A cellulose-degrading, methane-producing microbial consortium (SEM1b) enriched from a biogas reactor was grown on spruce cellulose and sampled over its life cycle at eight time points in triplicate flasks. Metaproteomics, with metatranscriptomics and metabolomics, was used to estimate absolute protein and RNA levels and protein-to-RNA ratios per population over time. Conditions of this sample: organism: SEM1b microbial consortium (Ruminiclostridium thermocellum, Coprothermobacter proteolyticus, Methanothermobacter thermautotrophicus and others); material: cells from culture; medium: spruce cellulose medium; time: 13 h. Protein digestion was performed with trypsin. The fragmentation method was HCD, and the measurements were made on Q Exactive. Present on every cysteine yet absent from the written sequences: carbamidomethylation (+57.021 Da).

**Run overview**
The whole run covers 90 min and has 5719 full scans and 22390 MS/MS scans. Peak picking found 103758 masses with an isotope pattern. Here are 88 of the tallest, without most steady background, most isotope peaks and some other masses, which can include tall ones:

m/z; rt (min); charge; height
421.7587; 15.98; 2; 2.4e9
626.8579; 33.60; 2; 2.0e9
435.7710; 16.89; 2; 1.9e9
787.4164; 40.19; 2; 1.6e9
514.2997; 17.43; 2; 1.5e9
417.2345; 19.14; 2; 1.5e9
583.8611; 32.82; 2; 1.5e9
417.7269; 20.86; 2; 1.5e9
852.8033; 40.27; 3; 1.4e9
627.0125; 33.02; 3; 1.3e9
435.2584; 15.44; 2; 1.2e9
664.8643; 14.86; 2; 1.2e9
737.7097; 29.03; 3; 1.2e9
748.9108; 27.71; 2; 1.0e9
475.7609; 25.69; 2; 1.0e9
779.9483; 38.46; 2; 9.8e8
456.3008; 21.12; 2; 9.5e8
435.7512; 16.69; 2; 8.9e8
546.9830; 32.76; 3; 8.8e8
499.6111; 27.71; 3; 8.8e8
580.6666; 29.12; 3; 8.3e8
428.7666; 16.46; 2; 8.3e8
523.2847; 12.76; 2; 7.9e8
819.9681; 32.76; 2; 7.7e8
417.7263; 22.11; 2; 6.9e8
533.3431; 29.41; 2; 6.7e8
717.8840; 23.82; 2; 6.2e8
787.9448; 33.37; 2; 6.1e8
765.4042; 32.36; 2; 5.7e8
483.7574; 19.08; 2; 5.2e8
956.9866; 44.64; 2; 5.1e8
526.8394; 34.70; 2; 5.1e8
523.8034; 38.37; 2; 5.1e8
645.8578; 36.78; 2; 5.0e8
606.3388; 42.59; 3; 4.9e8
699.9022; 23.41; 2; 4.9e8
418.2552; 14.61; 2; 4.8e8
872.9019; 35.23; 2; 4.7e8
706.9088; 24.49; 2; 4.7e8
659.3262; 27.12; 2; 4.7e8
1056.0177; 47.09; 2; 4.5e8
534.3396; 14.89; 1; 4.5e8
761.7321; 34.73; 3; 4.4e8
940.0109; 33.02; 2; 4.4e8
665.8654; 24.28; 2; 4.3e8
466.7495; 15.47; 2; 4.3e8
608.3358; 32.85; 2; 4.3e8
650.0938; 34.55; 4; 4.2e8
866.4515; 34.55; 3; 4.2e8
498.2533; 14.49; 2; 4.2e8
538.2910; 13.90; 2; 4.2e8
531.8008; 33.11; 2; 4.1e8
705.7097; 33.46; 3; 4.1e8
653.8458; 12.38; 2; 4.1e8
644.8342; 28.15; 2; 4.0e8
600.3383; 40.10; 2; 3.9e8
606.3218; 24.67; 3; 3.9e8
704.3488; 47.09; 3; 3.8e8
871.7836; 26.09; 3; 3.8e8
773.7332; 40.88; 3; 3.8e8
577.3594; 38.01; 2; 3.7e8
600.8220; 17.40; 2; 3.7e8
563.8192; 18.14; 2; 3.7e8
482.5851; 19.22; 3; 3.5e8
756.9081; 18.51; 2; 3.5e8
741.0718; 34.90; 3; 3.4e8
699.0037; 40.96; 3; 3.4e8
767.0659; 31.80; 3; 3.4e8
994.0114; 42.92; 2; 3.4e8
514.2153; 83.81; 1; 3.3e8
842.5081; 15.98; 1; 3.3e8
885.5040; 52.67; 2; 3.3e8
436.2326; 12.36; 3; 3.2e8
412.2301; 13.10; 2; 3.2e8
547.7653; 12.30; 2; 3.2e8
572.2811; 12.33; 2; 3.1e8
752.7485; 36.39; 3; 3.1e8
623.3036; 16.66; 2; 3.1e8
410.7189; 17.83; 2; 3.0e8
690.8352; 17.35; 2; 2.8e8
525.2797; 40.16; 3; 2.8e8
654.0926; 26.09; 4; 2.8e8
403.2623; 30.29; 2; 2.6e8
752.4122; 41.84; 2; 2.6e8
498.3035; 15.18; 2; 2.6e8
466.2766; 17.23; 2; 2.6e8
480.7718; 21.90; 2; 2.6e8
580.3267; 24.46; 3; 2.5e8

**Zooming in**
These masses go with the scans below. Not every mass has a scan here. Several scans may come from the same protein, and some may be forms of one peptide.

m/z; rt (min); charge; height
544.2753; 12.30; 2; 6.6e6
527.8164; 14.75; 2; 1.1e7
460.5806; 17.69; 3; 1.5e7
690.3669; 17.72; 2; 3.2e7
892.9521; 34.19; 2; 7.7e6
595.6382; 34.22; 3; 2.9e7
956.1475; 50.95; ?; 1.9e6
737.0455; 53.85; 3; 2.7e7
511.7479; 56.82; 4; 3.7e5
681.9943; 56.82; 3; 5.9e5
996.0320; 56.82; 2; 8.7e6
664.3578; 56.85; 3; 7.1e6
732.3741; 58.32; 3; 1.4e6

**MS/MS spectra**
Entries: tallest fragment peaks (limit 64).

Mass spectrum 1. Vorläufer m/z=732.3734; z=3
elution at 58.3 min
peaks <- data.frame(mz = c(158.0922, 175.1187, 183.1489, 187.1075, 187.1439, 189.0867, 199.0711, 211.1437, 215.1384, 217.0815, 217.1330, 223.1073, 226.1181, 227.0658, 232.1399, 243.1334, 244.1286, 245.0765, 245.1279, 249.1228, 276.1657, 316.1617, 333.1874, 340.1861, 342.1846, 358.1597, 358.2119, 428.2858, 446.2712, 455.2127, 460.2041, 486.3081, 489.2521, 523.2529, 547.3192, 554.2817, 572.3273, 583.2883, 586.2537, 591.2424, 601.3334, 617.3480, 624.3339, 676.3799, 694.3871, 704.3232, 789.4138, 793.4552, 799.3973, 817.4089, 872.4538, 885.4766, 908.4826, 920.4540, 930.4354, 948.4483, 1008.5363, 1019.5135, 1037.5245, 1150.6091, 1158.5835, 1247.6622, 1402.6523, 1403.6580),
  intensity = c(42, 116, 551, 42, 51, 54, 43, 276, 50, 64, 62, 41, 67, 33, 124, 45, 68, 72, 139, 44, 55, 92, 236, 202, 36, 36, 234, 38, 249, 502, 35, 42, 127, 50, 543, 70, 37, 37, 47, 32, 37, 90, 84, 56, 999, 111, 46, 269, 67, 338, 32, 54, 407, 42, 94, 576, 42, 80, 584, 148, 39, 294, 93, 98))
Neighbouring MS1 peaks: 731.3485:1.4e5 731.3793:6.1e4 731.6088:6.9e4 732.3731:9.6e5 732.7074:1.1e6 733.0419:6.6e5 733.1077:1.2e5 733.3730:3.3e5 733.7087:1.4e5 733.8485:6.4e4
Assignment: DTDKPFLMPIEDVFTITGR - 0.99
Ions assigned: y1 (175.1187), y2 (232.1399), y3 (333.1874), y4 (446.2712), y5 (547.3192), y6 (694.3871), y7 (793.4552), y8 (908.4826), y9 (1037.5245), y10 (1150.6091), y11 (1247.6622), y11^2+ (624.3339), b2 (217.0815), b4 (460.2041), b6 (704.3232), b7 (817.4089), b8 (948.4483), b9^2+ (523.2529), b10 (1158.5835), b12 (1402.6523), y1-NH3 (158.0922), y3-NH3 (316.1617), y6-H2O (676.3799), y9-H2O (1019.5135), b2-H2O (199.0711), b7-H2O (799.3973), b8-H2O (930.4354), a2 (189.0867), a7 (789.4138), a8 (920.4540), internal-PI-CO (183.1489), internal-TI-CO (187.1439), internal-PI (211.1437), internal-TI (215.1384), internal-PF-CO (217.1330), internal-ED-H2O (227.0658), internal-IE (243.1334), internal-DK (244.1286), internal-ED (245.0765), internal-PF (245.1279), internal-FT (249.1228), internal-PIE (340.1861), internal-LMP (342.1846), internal-IED (358.1597), internal-PFL (358.2119), internal-PIED (455.2127), internal-KPFL (486.3081), internal-PFLM (489.2521), internal-PIEDV (554.2817), b12 iso1 (1403.6580)

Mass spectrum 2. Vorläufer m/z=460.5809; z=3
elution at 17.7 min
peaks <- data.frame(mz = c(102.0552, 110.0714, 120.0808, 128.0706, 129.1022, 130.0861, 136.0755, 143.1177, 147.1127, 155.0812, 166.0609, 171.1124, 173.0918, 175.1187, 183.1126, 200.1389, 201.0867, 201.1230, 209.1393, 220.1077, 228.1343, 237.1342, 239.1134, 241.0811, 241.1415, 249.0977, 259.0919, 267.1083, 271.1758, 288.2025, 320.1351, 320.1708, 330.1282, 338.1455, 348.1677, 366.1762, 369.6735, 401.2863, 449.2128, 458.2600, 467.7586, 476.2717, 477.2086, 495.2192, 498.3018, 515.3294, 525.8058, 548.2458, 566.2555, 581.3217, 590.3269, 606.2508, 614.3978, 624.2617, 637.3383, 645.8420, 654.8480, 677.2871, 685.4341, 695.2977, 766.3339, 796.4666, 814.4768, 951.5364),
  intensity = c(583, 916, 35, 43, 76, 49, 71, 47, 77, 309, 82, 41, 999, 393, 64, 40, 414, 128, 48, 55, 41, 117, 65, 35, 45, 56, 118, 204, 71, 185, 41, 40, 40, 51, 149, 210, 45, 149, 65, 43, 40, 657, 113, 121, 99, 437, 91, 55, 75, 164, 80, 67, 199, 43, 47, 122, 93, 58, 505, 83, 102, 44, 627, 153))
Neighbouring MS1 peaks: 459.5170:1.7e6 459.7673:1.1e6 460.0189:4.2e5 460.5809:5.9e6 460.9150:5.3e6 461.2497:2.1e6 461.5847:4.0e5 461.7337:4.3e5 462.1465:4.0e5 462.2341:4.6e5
Assignment: AEEVHEAVNLLR - 0.99
Ions assigned: y1 (175.1187), y2 (288.2025), y3 (401.2863), y4 (515.3294), y5 (614.3978), y6 (685.4341), y7 (814.4768), y8 (951.5364), y8^2+ (476.2717), y9^2+ (525.8058), y10^2+ (590.3269), y11^2+ (654.8480), b2 (201.0867), b3 (330.1282), b5 (566.2555), b6 (695.2977), b7 (766.3339), y2-NH3 (271.1758), y4-NH3 (498.3018), y7-H2O (796.4666), y8-NH3^2+ (467.7586), y10-H2O^2+ (581.3217), y11-H2O^2+ (645.8420), b5-H2O (548.2458), b6-H2O (677.2871), a2 (173.0918), internal-AV-CO (143.1177), internal-AV (171.1124), internal-NL-CO (200.1389), internal-VH-CO (209.1393), internal-NL (228.1343), internal-VH (237.1342), internal-HE-CO (239.1134), internal-EE-H2O (241.0811), internal-HE-H2O (249.0977), internal-EE (259.0919), internal-HE (267.1083), internal-HEA-H2O (320.1351), internal-HEA (338.1455), internal-EVH-H2O (348.1677), internal-EVH (366.1762), internal-EEVH (495.2192), imm(E) (102.0552), imm(H) (110.0714)

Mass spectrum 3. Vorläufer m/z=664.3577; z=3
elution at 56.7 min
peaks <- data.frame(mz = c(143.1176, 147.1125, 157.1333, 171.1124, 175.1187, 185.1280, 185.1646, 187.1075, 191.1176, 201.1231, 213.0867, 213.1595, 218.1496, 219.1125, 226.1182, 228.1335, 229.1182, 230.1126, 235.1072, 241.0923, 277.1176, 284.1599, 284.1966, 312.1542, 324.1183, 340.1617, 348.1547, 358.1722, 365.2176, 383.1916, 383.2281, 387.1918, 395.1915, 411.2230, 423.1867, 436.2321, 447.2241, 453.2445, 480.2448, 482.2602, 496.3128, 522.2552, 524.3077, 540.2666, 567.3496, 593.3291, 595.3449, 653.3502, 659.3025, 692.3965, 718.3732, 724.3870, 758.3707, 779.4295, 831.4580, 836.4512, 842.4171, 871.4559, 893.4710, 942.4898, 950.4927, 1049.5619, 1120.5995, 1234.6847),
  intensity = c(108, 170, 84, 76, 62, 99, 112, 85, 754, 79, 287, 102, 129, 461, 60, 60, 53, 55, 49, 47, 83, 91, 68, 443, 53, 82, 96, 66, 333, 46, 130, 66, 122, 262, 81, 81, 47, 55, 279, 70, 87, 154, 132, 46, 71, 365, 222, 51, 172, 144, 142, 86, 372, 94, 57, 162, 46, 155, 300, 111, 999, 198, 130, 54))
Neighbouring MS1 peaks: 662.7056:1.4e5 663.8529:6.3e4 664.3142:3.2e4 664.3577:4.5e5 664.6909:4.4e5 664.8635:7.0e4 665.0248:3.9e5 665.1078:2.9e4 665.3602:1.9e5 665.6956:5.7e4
Assignment: AFEPDVVLAVGGGSVLDFAK - 0.99
Ions assigned: y1 (147.1125), y2 (218.1496), y3 (365.2176), y4 (480.2448), y5 (593.3291), y6 (692.3965), y7 (779.4295), y8 (836.4512), y9 (893.4710), y10 (950.4927), y11 (1049.5619), y12 (1120.5995), b2 (219.1125), b3 (348.1547), b6 (659.3025), b7 (758.3707), b8 (871.4559), b9 (942.4898), y2-NH3 (201.1231), a2 (191.1176), internal-AV-CO (143.1176), internal-LA-CO (157.1333), internal-AV (171.1124), internal-LA (185.1280), internal-VL-CO (185.1646), internal-SV (187.1075), internal-PD (213.0867), internal-VL (213.1595), internal-AVG (228.1335), internal-LD (229.1182), internal-FE (277.1176), internal-VLA (284.1966), internal-PDV (312.1542), internal-PDVV (411.2230), internal-LDFA (447.2241), internal-PDVVL (524.3077), internal-PDVVLA (595.3449)

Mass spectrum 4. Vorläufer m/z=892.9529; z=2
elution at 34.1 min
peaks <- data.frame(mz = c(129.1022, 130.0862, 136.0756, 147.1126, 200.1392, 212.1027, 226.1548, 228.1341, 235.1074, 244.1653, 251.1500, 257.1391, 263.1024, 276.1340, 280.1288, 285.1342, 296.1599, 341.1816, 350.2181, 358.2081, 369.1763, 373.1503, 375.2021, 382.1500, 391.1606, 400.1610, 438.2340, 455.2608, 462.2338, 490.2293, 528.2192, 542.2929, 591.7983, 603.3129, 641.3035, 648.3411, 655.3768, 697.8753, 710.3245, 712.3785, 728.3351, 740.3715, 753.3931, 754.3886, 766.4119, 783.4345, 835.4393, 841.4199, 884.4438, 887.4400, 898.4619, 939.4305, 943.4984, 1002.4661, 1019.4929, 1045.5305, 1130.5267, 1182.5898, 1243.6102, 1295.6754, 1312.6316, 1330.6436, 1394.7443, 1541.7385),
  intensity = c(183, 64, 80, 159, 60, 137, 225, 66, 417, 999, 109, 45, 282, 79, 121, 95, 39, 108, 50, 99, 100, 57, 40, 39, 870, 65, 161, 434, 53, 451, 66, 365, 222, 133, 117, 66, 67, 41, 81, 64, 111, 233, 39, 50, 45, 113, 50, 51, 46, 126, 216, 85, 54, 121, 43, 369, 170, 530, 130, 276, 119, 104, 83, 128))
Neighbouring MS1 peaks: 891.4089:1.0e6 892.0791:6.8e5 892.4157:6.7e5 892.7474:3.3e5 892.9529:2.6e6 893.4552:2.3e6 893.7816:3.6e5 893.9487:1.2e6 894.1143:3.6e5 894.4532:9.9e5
Assignment: DFQVLHFDQISPNPK - 0.99
Ions assigned: y1 (147.1126), y2 (244.1653), y3 (358.2081), y4 (455.2608), y5 (542.2929), y6 (655.3768), y7 (783.4345), y8 (898.4619), y9 (1045.5305), y10 (1182.5898), y10^2+ (591.7983), y11 (1295.6754), y11^2+ (648.3411), y12 (1394.7443), y12^2+ (697.8753), y14^2+ (835.4393), b2 (263.1024), b3 (391.1606), b4 (490.2293), b5 (603.3129), b6 (740.3715), b7 (887.4400), b8 (1002.4661), b9 (1130.5267), b10 (1243.6102), b11 (1330.6436), b13 (1541.7385), y1-H2O (129.1022), y1-NH3 (130.0862), y2-H2O (226.1548), y3-NH3 (341.1816), y4-NH3 (438.2340), y7-NH3 (766.4119), y13-NH3^2+ (753.3931), b3-H2O (373.1503), b11-H2O (1312.6316), a2 (235.1074), a4 (462.2338), a6 (712.3785), precursor-NH3^2+ (884.4438), internal-QV-CO (200.1392), internal-PN (212.1027), internal-QV (228.1341), internal-LH (251.1500), internal-HF-CO (257.1391), internal-FQ (276.1340), internal-HF (285.1342), internal-VLH (350.2181), internal-FQV (375.2021), internal-HFD (400.1610), internal-HFDQ (528.2192)

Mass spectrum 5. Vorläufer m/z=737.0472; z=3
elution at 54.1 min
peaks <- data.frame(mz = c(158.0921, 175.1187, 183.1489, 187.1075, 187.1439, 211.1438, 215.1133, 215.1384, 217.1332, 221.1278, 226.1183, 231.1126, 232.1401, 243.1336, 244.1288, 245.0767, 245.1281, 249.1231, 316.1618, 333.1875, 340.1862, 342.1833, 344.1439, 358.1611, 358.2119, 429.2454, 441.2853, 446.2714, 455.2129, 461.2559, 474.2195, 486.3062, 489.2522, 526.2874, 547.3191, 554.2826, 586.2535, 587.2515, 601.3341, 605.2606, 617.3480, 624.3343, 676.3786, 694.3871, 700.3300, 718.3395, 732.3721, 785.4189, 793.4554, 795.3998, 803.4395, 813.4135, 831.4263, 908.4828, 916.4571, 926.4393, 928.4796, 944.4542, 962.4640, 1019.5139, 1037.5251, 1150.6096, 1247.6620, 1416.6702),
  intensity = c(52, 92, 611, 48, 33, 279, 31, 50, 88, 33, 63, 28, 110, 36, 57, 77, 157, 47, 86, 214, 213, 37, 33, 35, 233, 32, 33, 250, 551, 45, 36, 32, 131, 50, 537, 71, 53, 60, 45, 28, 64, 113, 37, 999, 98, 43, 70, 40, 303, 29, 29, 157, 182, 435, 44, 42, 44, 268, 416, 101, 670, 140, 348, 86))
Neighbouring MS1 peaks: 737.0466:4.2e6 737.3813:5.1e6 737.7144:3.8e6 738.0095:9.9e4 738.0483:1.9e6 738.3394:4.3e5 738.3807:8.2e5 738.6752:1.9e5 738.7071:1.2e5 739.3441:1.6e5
Assignment: none found

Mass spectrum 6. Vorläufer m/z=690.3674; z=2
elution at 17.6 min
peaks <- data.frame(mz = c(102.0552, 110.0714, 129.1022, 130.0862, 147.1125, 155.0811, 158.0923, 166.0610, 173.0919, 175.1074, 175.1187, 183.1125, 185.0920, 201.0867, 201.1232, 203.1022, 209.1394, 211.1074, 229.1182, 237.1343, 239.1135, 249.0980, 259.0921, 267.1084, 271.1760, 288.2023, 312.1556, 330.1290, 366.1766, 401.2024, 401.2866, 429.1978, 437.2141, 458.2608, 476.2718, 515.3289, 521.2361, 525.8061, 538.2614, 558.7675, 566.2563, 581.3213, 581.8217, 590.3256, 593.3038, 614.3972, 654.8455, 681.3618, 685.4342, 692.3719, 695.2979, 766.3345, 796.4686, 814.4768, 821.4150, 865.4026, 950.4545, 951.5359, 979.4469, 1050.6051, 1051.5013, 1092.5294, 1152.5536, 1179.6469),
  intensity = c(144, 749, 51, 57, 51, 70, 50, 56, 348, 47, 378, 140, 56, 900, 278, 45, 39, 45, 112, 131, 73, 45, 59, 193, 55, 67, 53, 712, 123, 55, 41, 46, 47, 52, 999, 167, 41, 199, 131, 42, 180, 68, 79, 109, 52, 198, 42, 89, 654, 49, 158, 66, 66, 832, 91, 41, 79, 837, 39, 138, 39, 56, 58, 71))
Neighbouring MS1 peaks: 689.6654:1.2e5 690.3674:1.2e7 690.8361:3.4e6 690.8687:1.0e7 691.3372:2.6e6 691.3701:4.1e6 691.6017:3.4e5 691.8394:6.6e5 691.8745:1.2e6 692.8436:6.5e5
The same neutral mass as scan 2, at another charge and at about the same time. Recurring here: that scan's y5, y6, y7, y8, y8^2+, y9^2+, y10^2+ and y11^2+.
Assignment: AEEVHEAVNLLR - 0.99
Ions assigned: y1 (175.1187), y2 (288.2023), y3 (401.2866), y4 (515.3289), y5 (614.3972), y6 (685.4342), y7 (814.4768), y8 (951.5359), y8^2+ (476.2718), y9 (1050.6051), y9^2+ (525.8061), y10 (1179.6469), y10^2+ (590.3256), y11^2+ (654.8455), b2 (201.0867), b3 (330.1290), b4 (429.1978), b5 (566.2563), b6 (695.2979), b7 (766.3345), b8 (865.4026), b9 (979.4469), b10 (1092.5294), y1-NH3 (158.0923), y2-NH3 (271.1760), y7-H2O (796.4686), y10-H2O^2+ (581.3213), a2 (173.0919), a4 (401.2024), a5 (538.2614), precursor-H2O^2+ (681.3618), internal-VH-CO (209.1394), internal-VH (237.1343), internal-HE-CO (239.1135), internal-HE-H2O (249.0980), internal-EE (259.0921), internal-HE (267.1084), internal-EVH (366.1766), internal-VHEA (437.2141), imm(E) (102.0552), imm(H) (110.0714), y10-H2O^2+ iso1 (581.8217)
Further peaks fit a co-eluting peptide: EVTTEEVNNAFK/2 at m/z 690.84, with y1 (147.1125), b2 (229.1182), y5 (593.3038), y6 (692.3719), y7 (821.4150), y8 (950.4545), y9 (1051.5013), y10 (1152.5536)

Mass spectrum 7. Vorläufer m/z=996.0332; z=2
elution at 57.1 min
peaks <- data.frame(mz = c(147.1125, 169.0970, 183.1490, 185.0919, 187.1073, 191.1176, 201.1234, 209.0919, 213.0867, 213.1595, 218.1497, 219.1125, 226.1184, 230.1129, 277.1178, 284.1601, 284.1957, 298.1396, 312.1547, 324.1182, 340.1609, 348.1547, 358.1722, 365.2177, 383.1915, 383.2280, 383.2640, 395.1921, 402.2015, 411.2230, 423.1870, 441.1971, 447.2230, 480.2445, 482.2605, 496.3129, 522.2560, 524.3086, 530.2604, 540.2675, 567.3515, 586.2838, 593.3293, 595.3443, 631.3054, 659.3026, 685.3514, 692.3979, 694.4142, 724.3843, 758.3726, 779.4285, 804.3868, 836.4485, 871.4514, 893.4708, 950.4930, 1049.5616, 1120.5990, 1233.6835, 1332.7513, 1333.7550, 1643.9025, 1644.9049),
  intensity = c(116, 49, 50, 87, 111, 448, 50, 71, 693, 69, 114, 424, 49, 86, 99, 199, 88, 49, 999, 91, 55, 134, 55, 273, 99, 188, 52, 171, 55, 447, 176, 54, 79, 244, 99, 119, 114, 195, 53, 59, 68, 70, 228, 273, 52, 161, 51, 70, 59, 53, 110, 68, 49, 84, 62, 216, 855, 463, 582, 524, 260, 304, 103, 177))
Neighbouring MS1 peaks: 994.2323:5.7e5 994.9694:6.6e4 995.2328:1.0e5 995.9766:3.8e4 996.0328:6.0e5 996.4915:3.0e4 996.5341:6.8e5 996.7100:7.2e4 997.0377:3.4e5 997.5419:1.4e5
The same neutral mass as scan 3, at another charge and at about the same time. Shared peaks include that scan's y5, y6, y7, y8, y9, y10, y11 and y12.
Assignment: AFEPDVVLAVGGGSVLDFAK - 0.99
Ions assigned: y1 (147.1125), y2 (218.1497), y3 (365.2177), y4 (480.2445), y5 (593.3293), y6 (692.3979), y7 (779.4285), y8 (836.4485), y9 (893.4708), y10 (950.4930), y11 (1049.5616), y12 (1120.5990), y13 (1233.6835), y14 (1332.7513), y17 (1643.9025), b2 (219.1125), b3 (348.1547), b6 (659.3026), b7 (758.3726), b8 (871.4514), y2-NH3 (201.1234), a2 (191.1176), a6 (631.3054), internal-SV-H2O (169.0970), internal-PD-CO (185.0919), internal-SV (187.1073), internal-PD (213.0867), internal-VL (213.1595), internal-FE (277.1178), internal-VLA (284.1957), internal-PDV (312.1547), internal-VVLA (383.2640), internal-PDVV (411.2230), internal-EPDV (441.1971), internal-LDFA (447.2230), internal-PDVVL (524.3086), internal-PDVVLA (595.3443), y14 iso1 (1333.7550), y17 iso1 (1644.9049)

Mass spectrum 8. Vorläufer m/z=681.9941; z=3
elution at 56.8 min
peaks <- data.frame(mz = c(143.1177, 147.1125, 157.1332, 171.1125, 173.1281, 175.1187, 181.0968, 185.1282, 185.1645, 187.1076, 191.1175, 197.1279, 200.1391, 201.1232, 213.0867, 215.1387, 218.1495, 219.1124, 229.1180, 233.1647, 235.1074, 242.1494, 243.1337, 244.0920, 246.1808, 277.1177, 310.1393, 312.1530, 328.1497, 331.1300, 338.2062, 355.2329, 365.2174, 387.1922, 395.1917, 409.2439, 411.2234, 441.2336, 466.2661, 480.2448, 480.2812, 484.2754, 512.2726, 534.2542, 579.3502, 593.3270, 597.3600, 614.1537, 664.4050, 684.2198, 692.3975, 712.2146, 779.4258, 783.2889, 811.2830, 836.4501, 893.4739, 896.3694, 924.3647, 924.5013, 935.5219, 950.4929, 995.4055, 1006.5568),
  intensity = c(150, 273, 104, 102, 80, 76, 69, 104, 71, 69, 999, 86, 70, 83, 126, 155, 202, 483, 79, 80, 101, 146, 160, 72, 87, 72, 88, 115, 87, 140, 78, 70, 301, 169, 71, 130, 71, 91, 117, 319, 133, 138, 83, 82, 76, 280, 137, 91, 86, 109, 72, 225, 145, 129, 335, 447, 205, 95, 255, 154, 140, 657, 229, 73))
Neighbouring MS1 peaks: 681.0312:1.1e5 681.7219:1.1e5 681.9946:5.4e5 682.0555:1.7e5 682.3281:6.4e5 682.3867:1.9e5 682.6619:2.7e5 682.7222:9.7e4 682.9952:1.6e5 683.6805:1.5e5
Against scan 7, the neutral mass is about 52.91 Da heavier. Recurring here: scan 7's y3, y4, y5, y6, y7, y8, y9 and y10. Moved by the same mass: that scan's b6 to 712.2146, b7 to 811.2830, b8 to 924.3647.
Assignment: AFEPDVVLAVGGGSVLDFAK, carrying an iron(III) ion in place of three protons (+52.911 Da) at an undetermined site - 0.90
Ions assigned: y1 (147.1125), y2 (218.1495), y3 (365.2174), y4 (480.2448), y5 (593.3270), y6 (692.3975), y7 (779.4258), y8 (836.4501), y9 (893.4739), y10 (950.4929), b2 (219.1124), b6 (712.2146), b7 (811.2830), b8 (924.3647), b9 (995.4055), y2-H2O (200.1391), y2-NH3 (201.1232), a2 (191.1175), a6 (684.2198), a7 (783.2889), a8 (896.3694), internal-AV-CO (143.1177), internal-LA-CO (157.1332), internal-AV (171.1125), internal-LA (185.1282), internal-SV (187.1076), internal-LD (229.1180), internal-FE (277.1177)

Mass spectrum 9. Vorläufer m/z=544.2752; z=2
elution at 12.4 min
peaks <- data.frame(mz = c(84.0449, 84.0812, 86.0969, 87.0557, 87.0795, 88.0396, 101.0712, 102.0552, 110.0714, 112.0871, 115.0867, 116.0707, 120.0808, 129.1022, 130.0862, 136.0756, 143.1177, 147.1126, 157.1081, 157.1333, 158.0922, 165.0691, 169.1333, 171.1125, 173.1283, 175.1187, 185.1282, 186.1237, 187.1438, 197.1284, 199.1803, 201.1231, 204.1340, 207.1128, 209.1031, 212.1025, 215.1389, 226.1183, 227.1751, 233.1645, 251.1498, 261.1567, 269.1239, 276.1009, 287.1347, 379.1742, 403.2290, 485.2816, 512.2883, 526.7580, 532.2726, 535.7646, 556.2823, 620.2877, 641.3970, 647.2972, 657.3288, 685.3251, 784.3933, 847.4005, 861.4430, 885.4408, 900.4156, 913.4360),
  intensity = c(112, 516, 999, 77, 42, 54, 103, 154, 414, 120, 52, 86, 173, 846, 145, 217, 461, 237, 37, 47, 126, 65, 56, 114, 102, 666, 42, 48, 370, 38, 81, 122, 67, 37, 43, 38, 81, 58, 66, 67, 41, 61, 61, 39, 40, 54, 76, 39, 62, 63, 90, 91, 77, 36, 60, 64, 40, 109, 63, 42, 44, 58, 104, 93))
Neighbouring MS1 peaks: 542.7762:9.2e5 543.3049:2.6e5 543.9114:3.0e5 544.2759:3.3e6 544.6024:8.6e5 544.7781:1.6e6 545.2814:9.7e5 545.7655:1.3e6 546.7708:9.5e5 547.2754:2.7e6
Assignment: GINRDQ[+0.9840]VER - 0.99
Ions assigned: y1 (175.1187), y3 (403.2290), y4 (532.2726), y5 (647.2972), b2 (171.1125), b5 (556.2823), b6 (685.3251), b7 (784.3933), b8 (913.4360), y1-H2O (157.1081), y1-NH3 (158.0922), y2-NH3 (287.1347), y7-NH3 (900.4156), a2 (143.1177), a6 (657.3288), a8 (885.4408), precursor-NH3^2+ (535.7646), imm(E-H2O) (84.0449), imm(L/I) (86.0969), imm(N) (87.0557), imm(D) (88.0396), imm(E) (102.0552), imm(R-NH3) (112.0871)

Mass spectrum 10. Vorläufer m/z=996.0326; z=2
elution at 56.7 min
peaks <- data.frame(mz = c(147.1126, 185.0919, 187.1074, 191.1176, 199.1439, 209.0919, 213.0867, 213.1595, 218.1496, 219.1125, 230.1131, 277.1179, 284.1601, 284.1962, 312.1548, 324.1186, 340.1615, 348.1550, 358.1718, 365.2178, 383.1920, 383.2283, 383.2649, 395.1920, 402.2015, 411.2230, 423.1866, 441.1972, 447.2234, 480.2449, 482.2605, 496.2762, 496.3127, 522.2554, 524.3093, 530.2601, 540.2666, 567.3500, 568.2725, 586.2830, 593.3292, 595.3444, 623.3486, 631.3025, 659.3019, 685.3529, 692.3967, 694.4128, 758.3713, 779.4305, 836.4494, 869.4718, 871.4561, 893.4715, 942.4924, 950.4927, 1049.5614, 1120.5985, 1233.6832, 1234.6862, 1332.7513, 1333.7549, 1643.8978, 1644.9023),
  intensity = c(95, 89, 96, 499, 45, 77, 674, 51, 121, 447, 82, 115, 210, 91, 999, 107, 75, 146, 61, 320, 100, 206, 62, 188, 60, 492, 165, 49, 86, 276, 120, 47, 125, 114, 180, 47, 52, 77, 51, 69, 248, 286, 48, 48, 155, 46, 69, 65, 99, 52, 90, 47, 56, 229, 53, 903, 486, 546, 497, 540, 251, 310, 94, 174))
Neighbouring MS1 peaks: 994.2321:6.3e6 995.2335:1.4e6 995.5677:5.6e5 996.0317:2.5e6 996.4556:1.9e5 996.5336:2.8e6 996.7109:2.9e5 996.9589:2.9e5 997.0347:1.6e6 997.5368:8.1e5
The same neutral mass as scan 3, at another charge and at about the same time. The peaks in common include scan 3's y5, y6, y7, y8, y9, y10, y11 and y12.
Assignment: AFEPDVVLAVGGGSVLDFAK - 0.99
Ions assigned: y1 (147.1126), y2 (218.1496), y3 (365.2178), y4 (480.2449), y5 (593.3292), y6 (692.3967), y7 (779.4305), y8 (836.4494), y9 (893.4715), y10 (950.4927), y11 (1049.5614), y12 (1120.5985), y13 (1233.6832), y14 (1332.7513), y17 (1643.8978), b2 (219.1125), b3 (348.1550), b6 (659.3019), b7 (758.3713), b8 (871.4561), b9 (942.4924), a2 (191.1176), internal-PD-CO (185.0919), internal-SV (187.1074), internal-VV (199.1439), internal-PD (213.0867), internal-VL (213.1595), internal-FE (277.1179), internal-VLA (284.1962), internal-PDV (312.1548), internal-VVLA (383.2649), internal-PDVV (411.2230), internal-EPDV (441.1972), internal-LDFA (447.2234), internal-PDVVL (524.3093), internal-PDVVLA (595.3444), y13 iso1 (1234.6862), y14 iso1 (1333.7549), y17 iso1 (1644.9023)

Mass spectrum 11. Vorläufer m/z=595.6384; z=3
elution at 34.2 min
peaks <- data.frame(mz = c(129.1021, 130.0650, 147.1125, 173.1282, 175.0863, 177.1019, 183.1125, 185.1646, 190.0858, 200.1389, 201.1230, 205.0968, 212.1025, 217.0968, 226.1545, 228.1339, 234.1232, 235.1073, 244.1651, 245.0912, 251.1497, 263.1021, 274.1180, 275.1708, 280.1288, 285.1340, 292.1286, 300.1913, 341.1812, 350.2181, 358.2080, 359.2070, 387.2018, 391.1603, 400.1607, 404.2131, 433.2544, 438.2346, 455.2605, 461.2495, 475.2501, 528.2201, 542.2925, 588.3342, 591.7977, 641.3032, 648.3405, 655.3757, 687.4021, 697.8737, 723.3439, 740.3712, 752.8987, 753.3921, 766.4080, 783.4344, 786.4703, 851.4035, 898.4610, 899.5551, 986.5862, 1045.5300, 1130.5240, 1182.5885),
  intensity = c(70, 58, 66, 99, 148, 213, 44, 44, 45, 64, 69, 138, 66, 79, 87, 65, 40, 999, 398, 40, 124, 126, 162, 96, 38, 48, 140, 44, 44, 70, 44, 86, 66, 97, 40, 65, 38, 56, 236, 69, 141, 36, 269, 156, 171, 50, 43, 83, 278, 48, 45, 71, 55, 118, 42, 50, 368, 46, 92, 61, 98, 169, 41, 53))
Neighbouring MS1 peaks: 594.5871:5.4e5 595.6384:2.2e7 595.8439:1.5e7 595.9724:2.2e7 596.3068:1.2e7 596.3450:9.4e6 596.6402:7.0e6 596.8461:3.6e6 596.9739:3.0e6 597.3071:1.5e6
Same neutral mass as scan 4, at another charge and at about the same time. The peaks in common include scan 4's y6, y7, y8, y9, y10, y10^2+, y11^2+ and y12^2+.
Assignment: DFQVLHFDQISPNPK - 0.99
Ions assigned: y1 (147.1125), y2 (244.1651), y3 (358.2080), y4 (455.2605), y4^2+ (228.1339), y5 (542.2925), y6 (655.3757), y7 (783.4344), y8 (898.4610), y9 (1045.5300), y10 (1182.5885), y10^2+ (591.7977), y11^2+ (648.3405), y12^2+ (697.8737), b2 (263.1021), b3 (391.1603), b6 (740.3712), b9 (1130.5240), y1-H2O (129.1021), y2-H2O (226.1545), y3-NH3 (341.1812), y4-NH3 (438.2346), y7-NH3 (766.4080), y13-H2O^2+ (752.8987), y13-NH3^2+ (753.3921), b2-H2O (245.0912), b6-NH3 (723.3439), a2 (235.1073), internal-IS-CO (173.1282), internal-IS-H2O (183.1125), internal-IS (201.1230), internal-PN (212.1025), internal-LH (251.1497), internal-HF (285.1340), internal-VLH (350.2181), internal-HFD (400.1607), internal-HFDQ (528.2201)
Further peaks fit a co-eluting peptide: GFSIVVIAEGAK/2 at m/z 595.84, with b2 (205.0968), y3 (275.1708), b3 (292.1286), y4 (404.2131), y5 (475.2501), y6 (588.3342), y7 (687.4021), y8 (786.4703), y9 (899.5551), y10 (986.5862)

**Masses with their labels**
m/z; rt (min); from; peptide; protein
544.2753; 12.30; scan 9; GINRDQ[+0.9840]VER; tufA
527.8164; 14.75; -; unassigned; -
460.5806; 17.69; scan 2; AEEVHEAVNLLR; NADPH-dependent butanol dehydrogenase (B5Y9C1)
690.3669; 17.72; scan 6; AEEVHEAVNLLR; NADPH-dependent butanol dehydrogenase (B5Y9C1)
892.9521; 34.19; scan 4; DFQVLHFDQISPNPK; NADPH-dependent butanol dehydrogenase (B5Y9C1)
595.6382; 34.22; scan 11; DFQVLHFDQISPNPK; NADPH-dependent butanol dehydrogenase (B5Y9C1)
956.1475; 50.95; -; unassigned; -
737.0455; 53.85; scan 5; unassigned; -
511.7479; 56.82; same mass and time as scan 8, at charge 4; AFEPDVVLAVGGGSVLDFAK, carrying an iron(III) ion in place of three protons (+52.911 Da) at an undetermined site; NADPH-dependent butanol dehydrogenase (B5Y9C1)
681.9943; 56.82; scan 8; AFEPDVVLAVGGGSVLDFAK and an iron(III) ion in place of three protons (+52.911 Da), position not fixed by the fragments; NADPH-dependent butanol dehydrogenase (B5Y9C1)
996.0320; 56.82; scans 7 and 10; AFEPDVVLAVGGGSVLDFAK; NADPH-dependent butanol dehydrogenase (B5Y9C1)
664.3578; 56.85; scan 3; AFEPDVVLAVGGGSVLDFAK; NADPH-dependent butanol dehydrogenase (B5Y9C1)
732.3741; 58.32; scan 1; DTDKPFLMPIEDVFTITGR; tufA

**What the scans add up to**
- Scans 1 and 9: 2 peptides of Elongation factor Tu (tufA, F4LRF2, Tepidanaerobacter acetatoxydans). These scans cover residues 211-229 and 287-295 of its 401 residues.
- Scans 2, 3, 4, 6, 7, 8, 10 and 11: 3 peptides of NADPH-dependent butanol dehydrogenase (COPRO5265_1050, B5Y9C1, Coprothermobacter proteolyticus). These scans cover residues 55-81 and 84-103 of its 373 residues.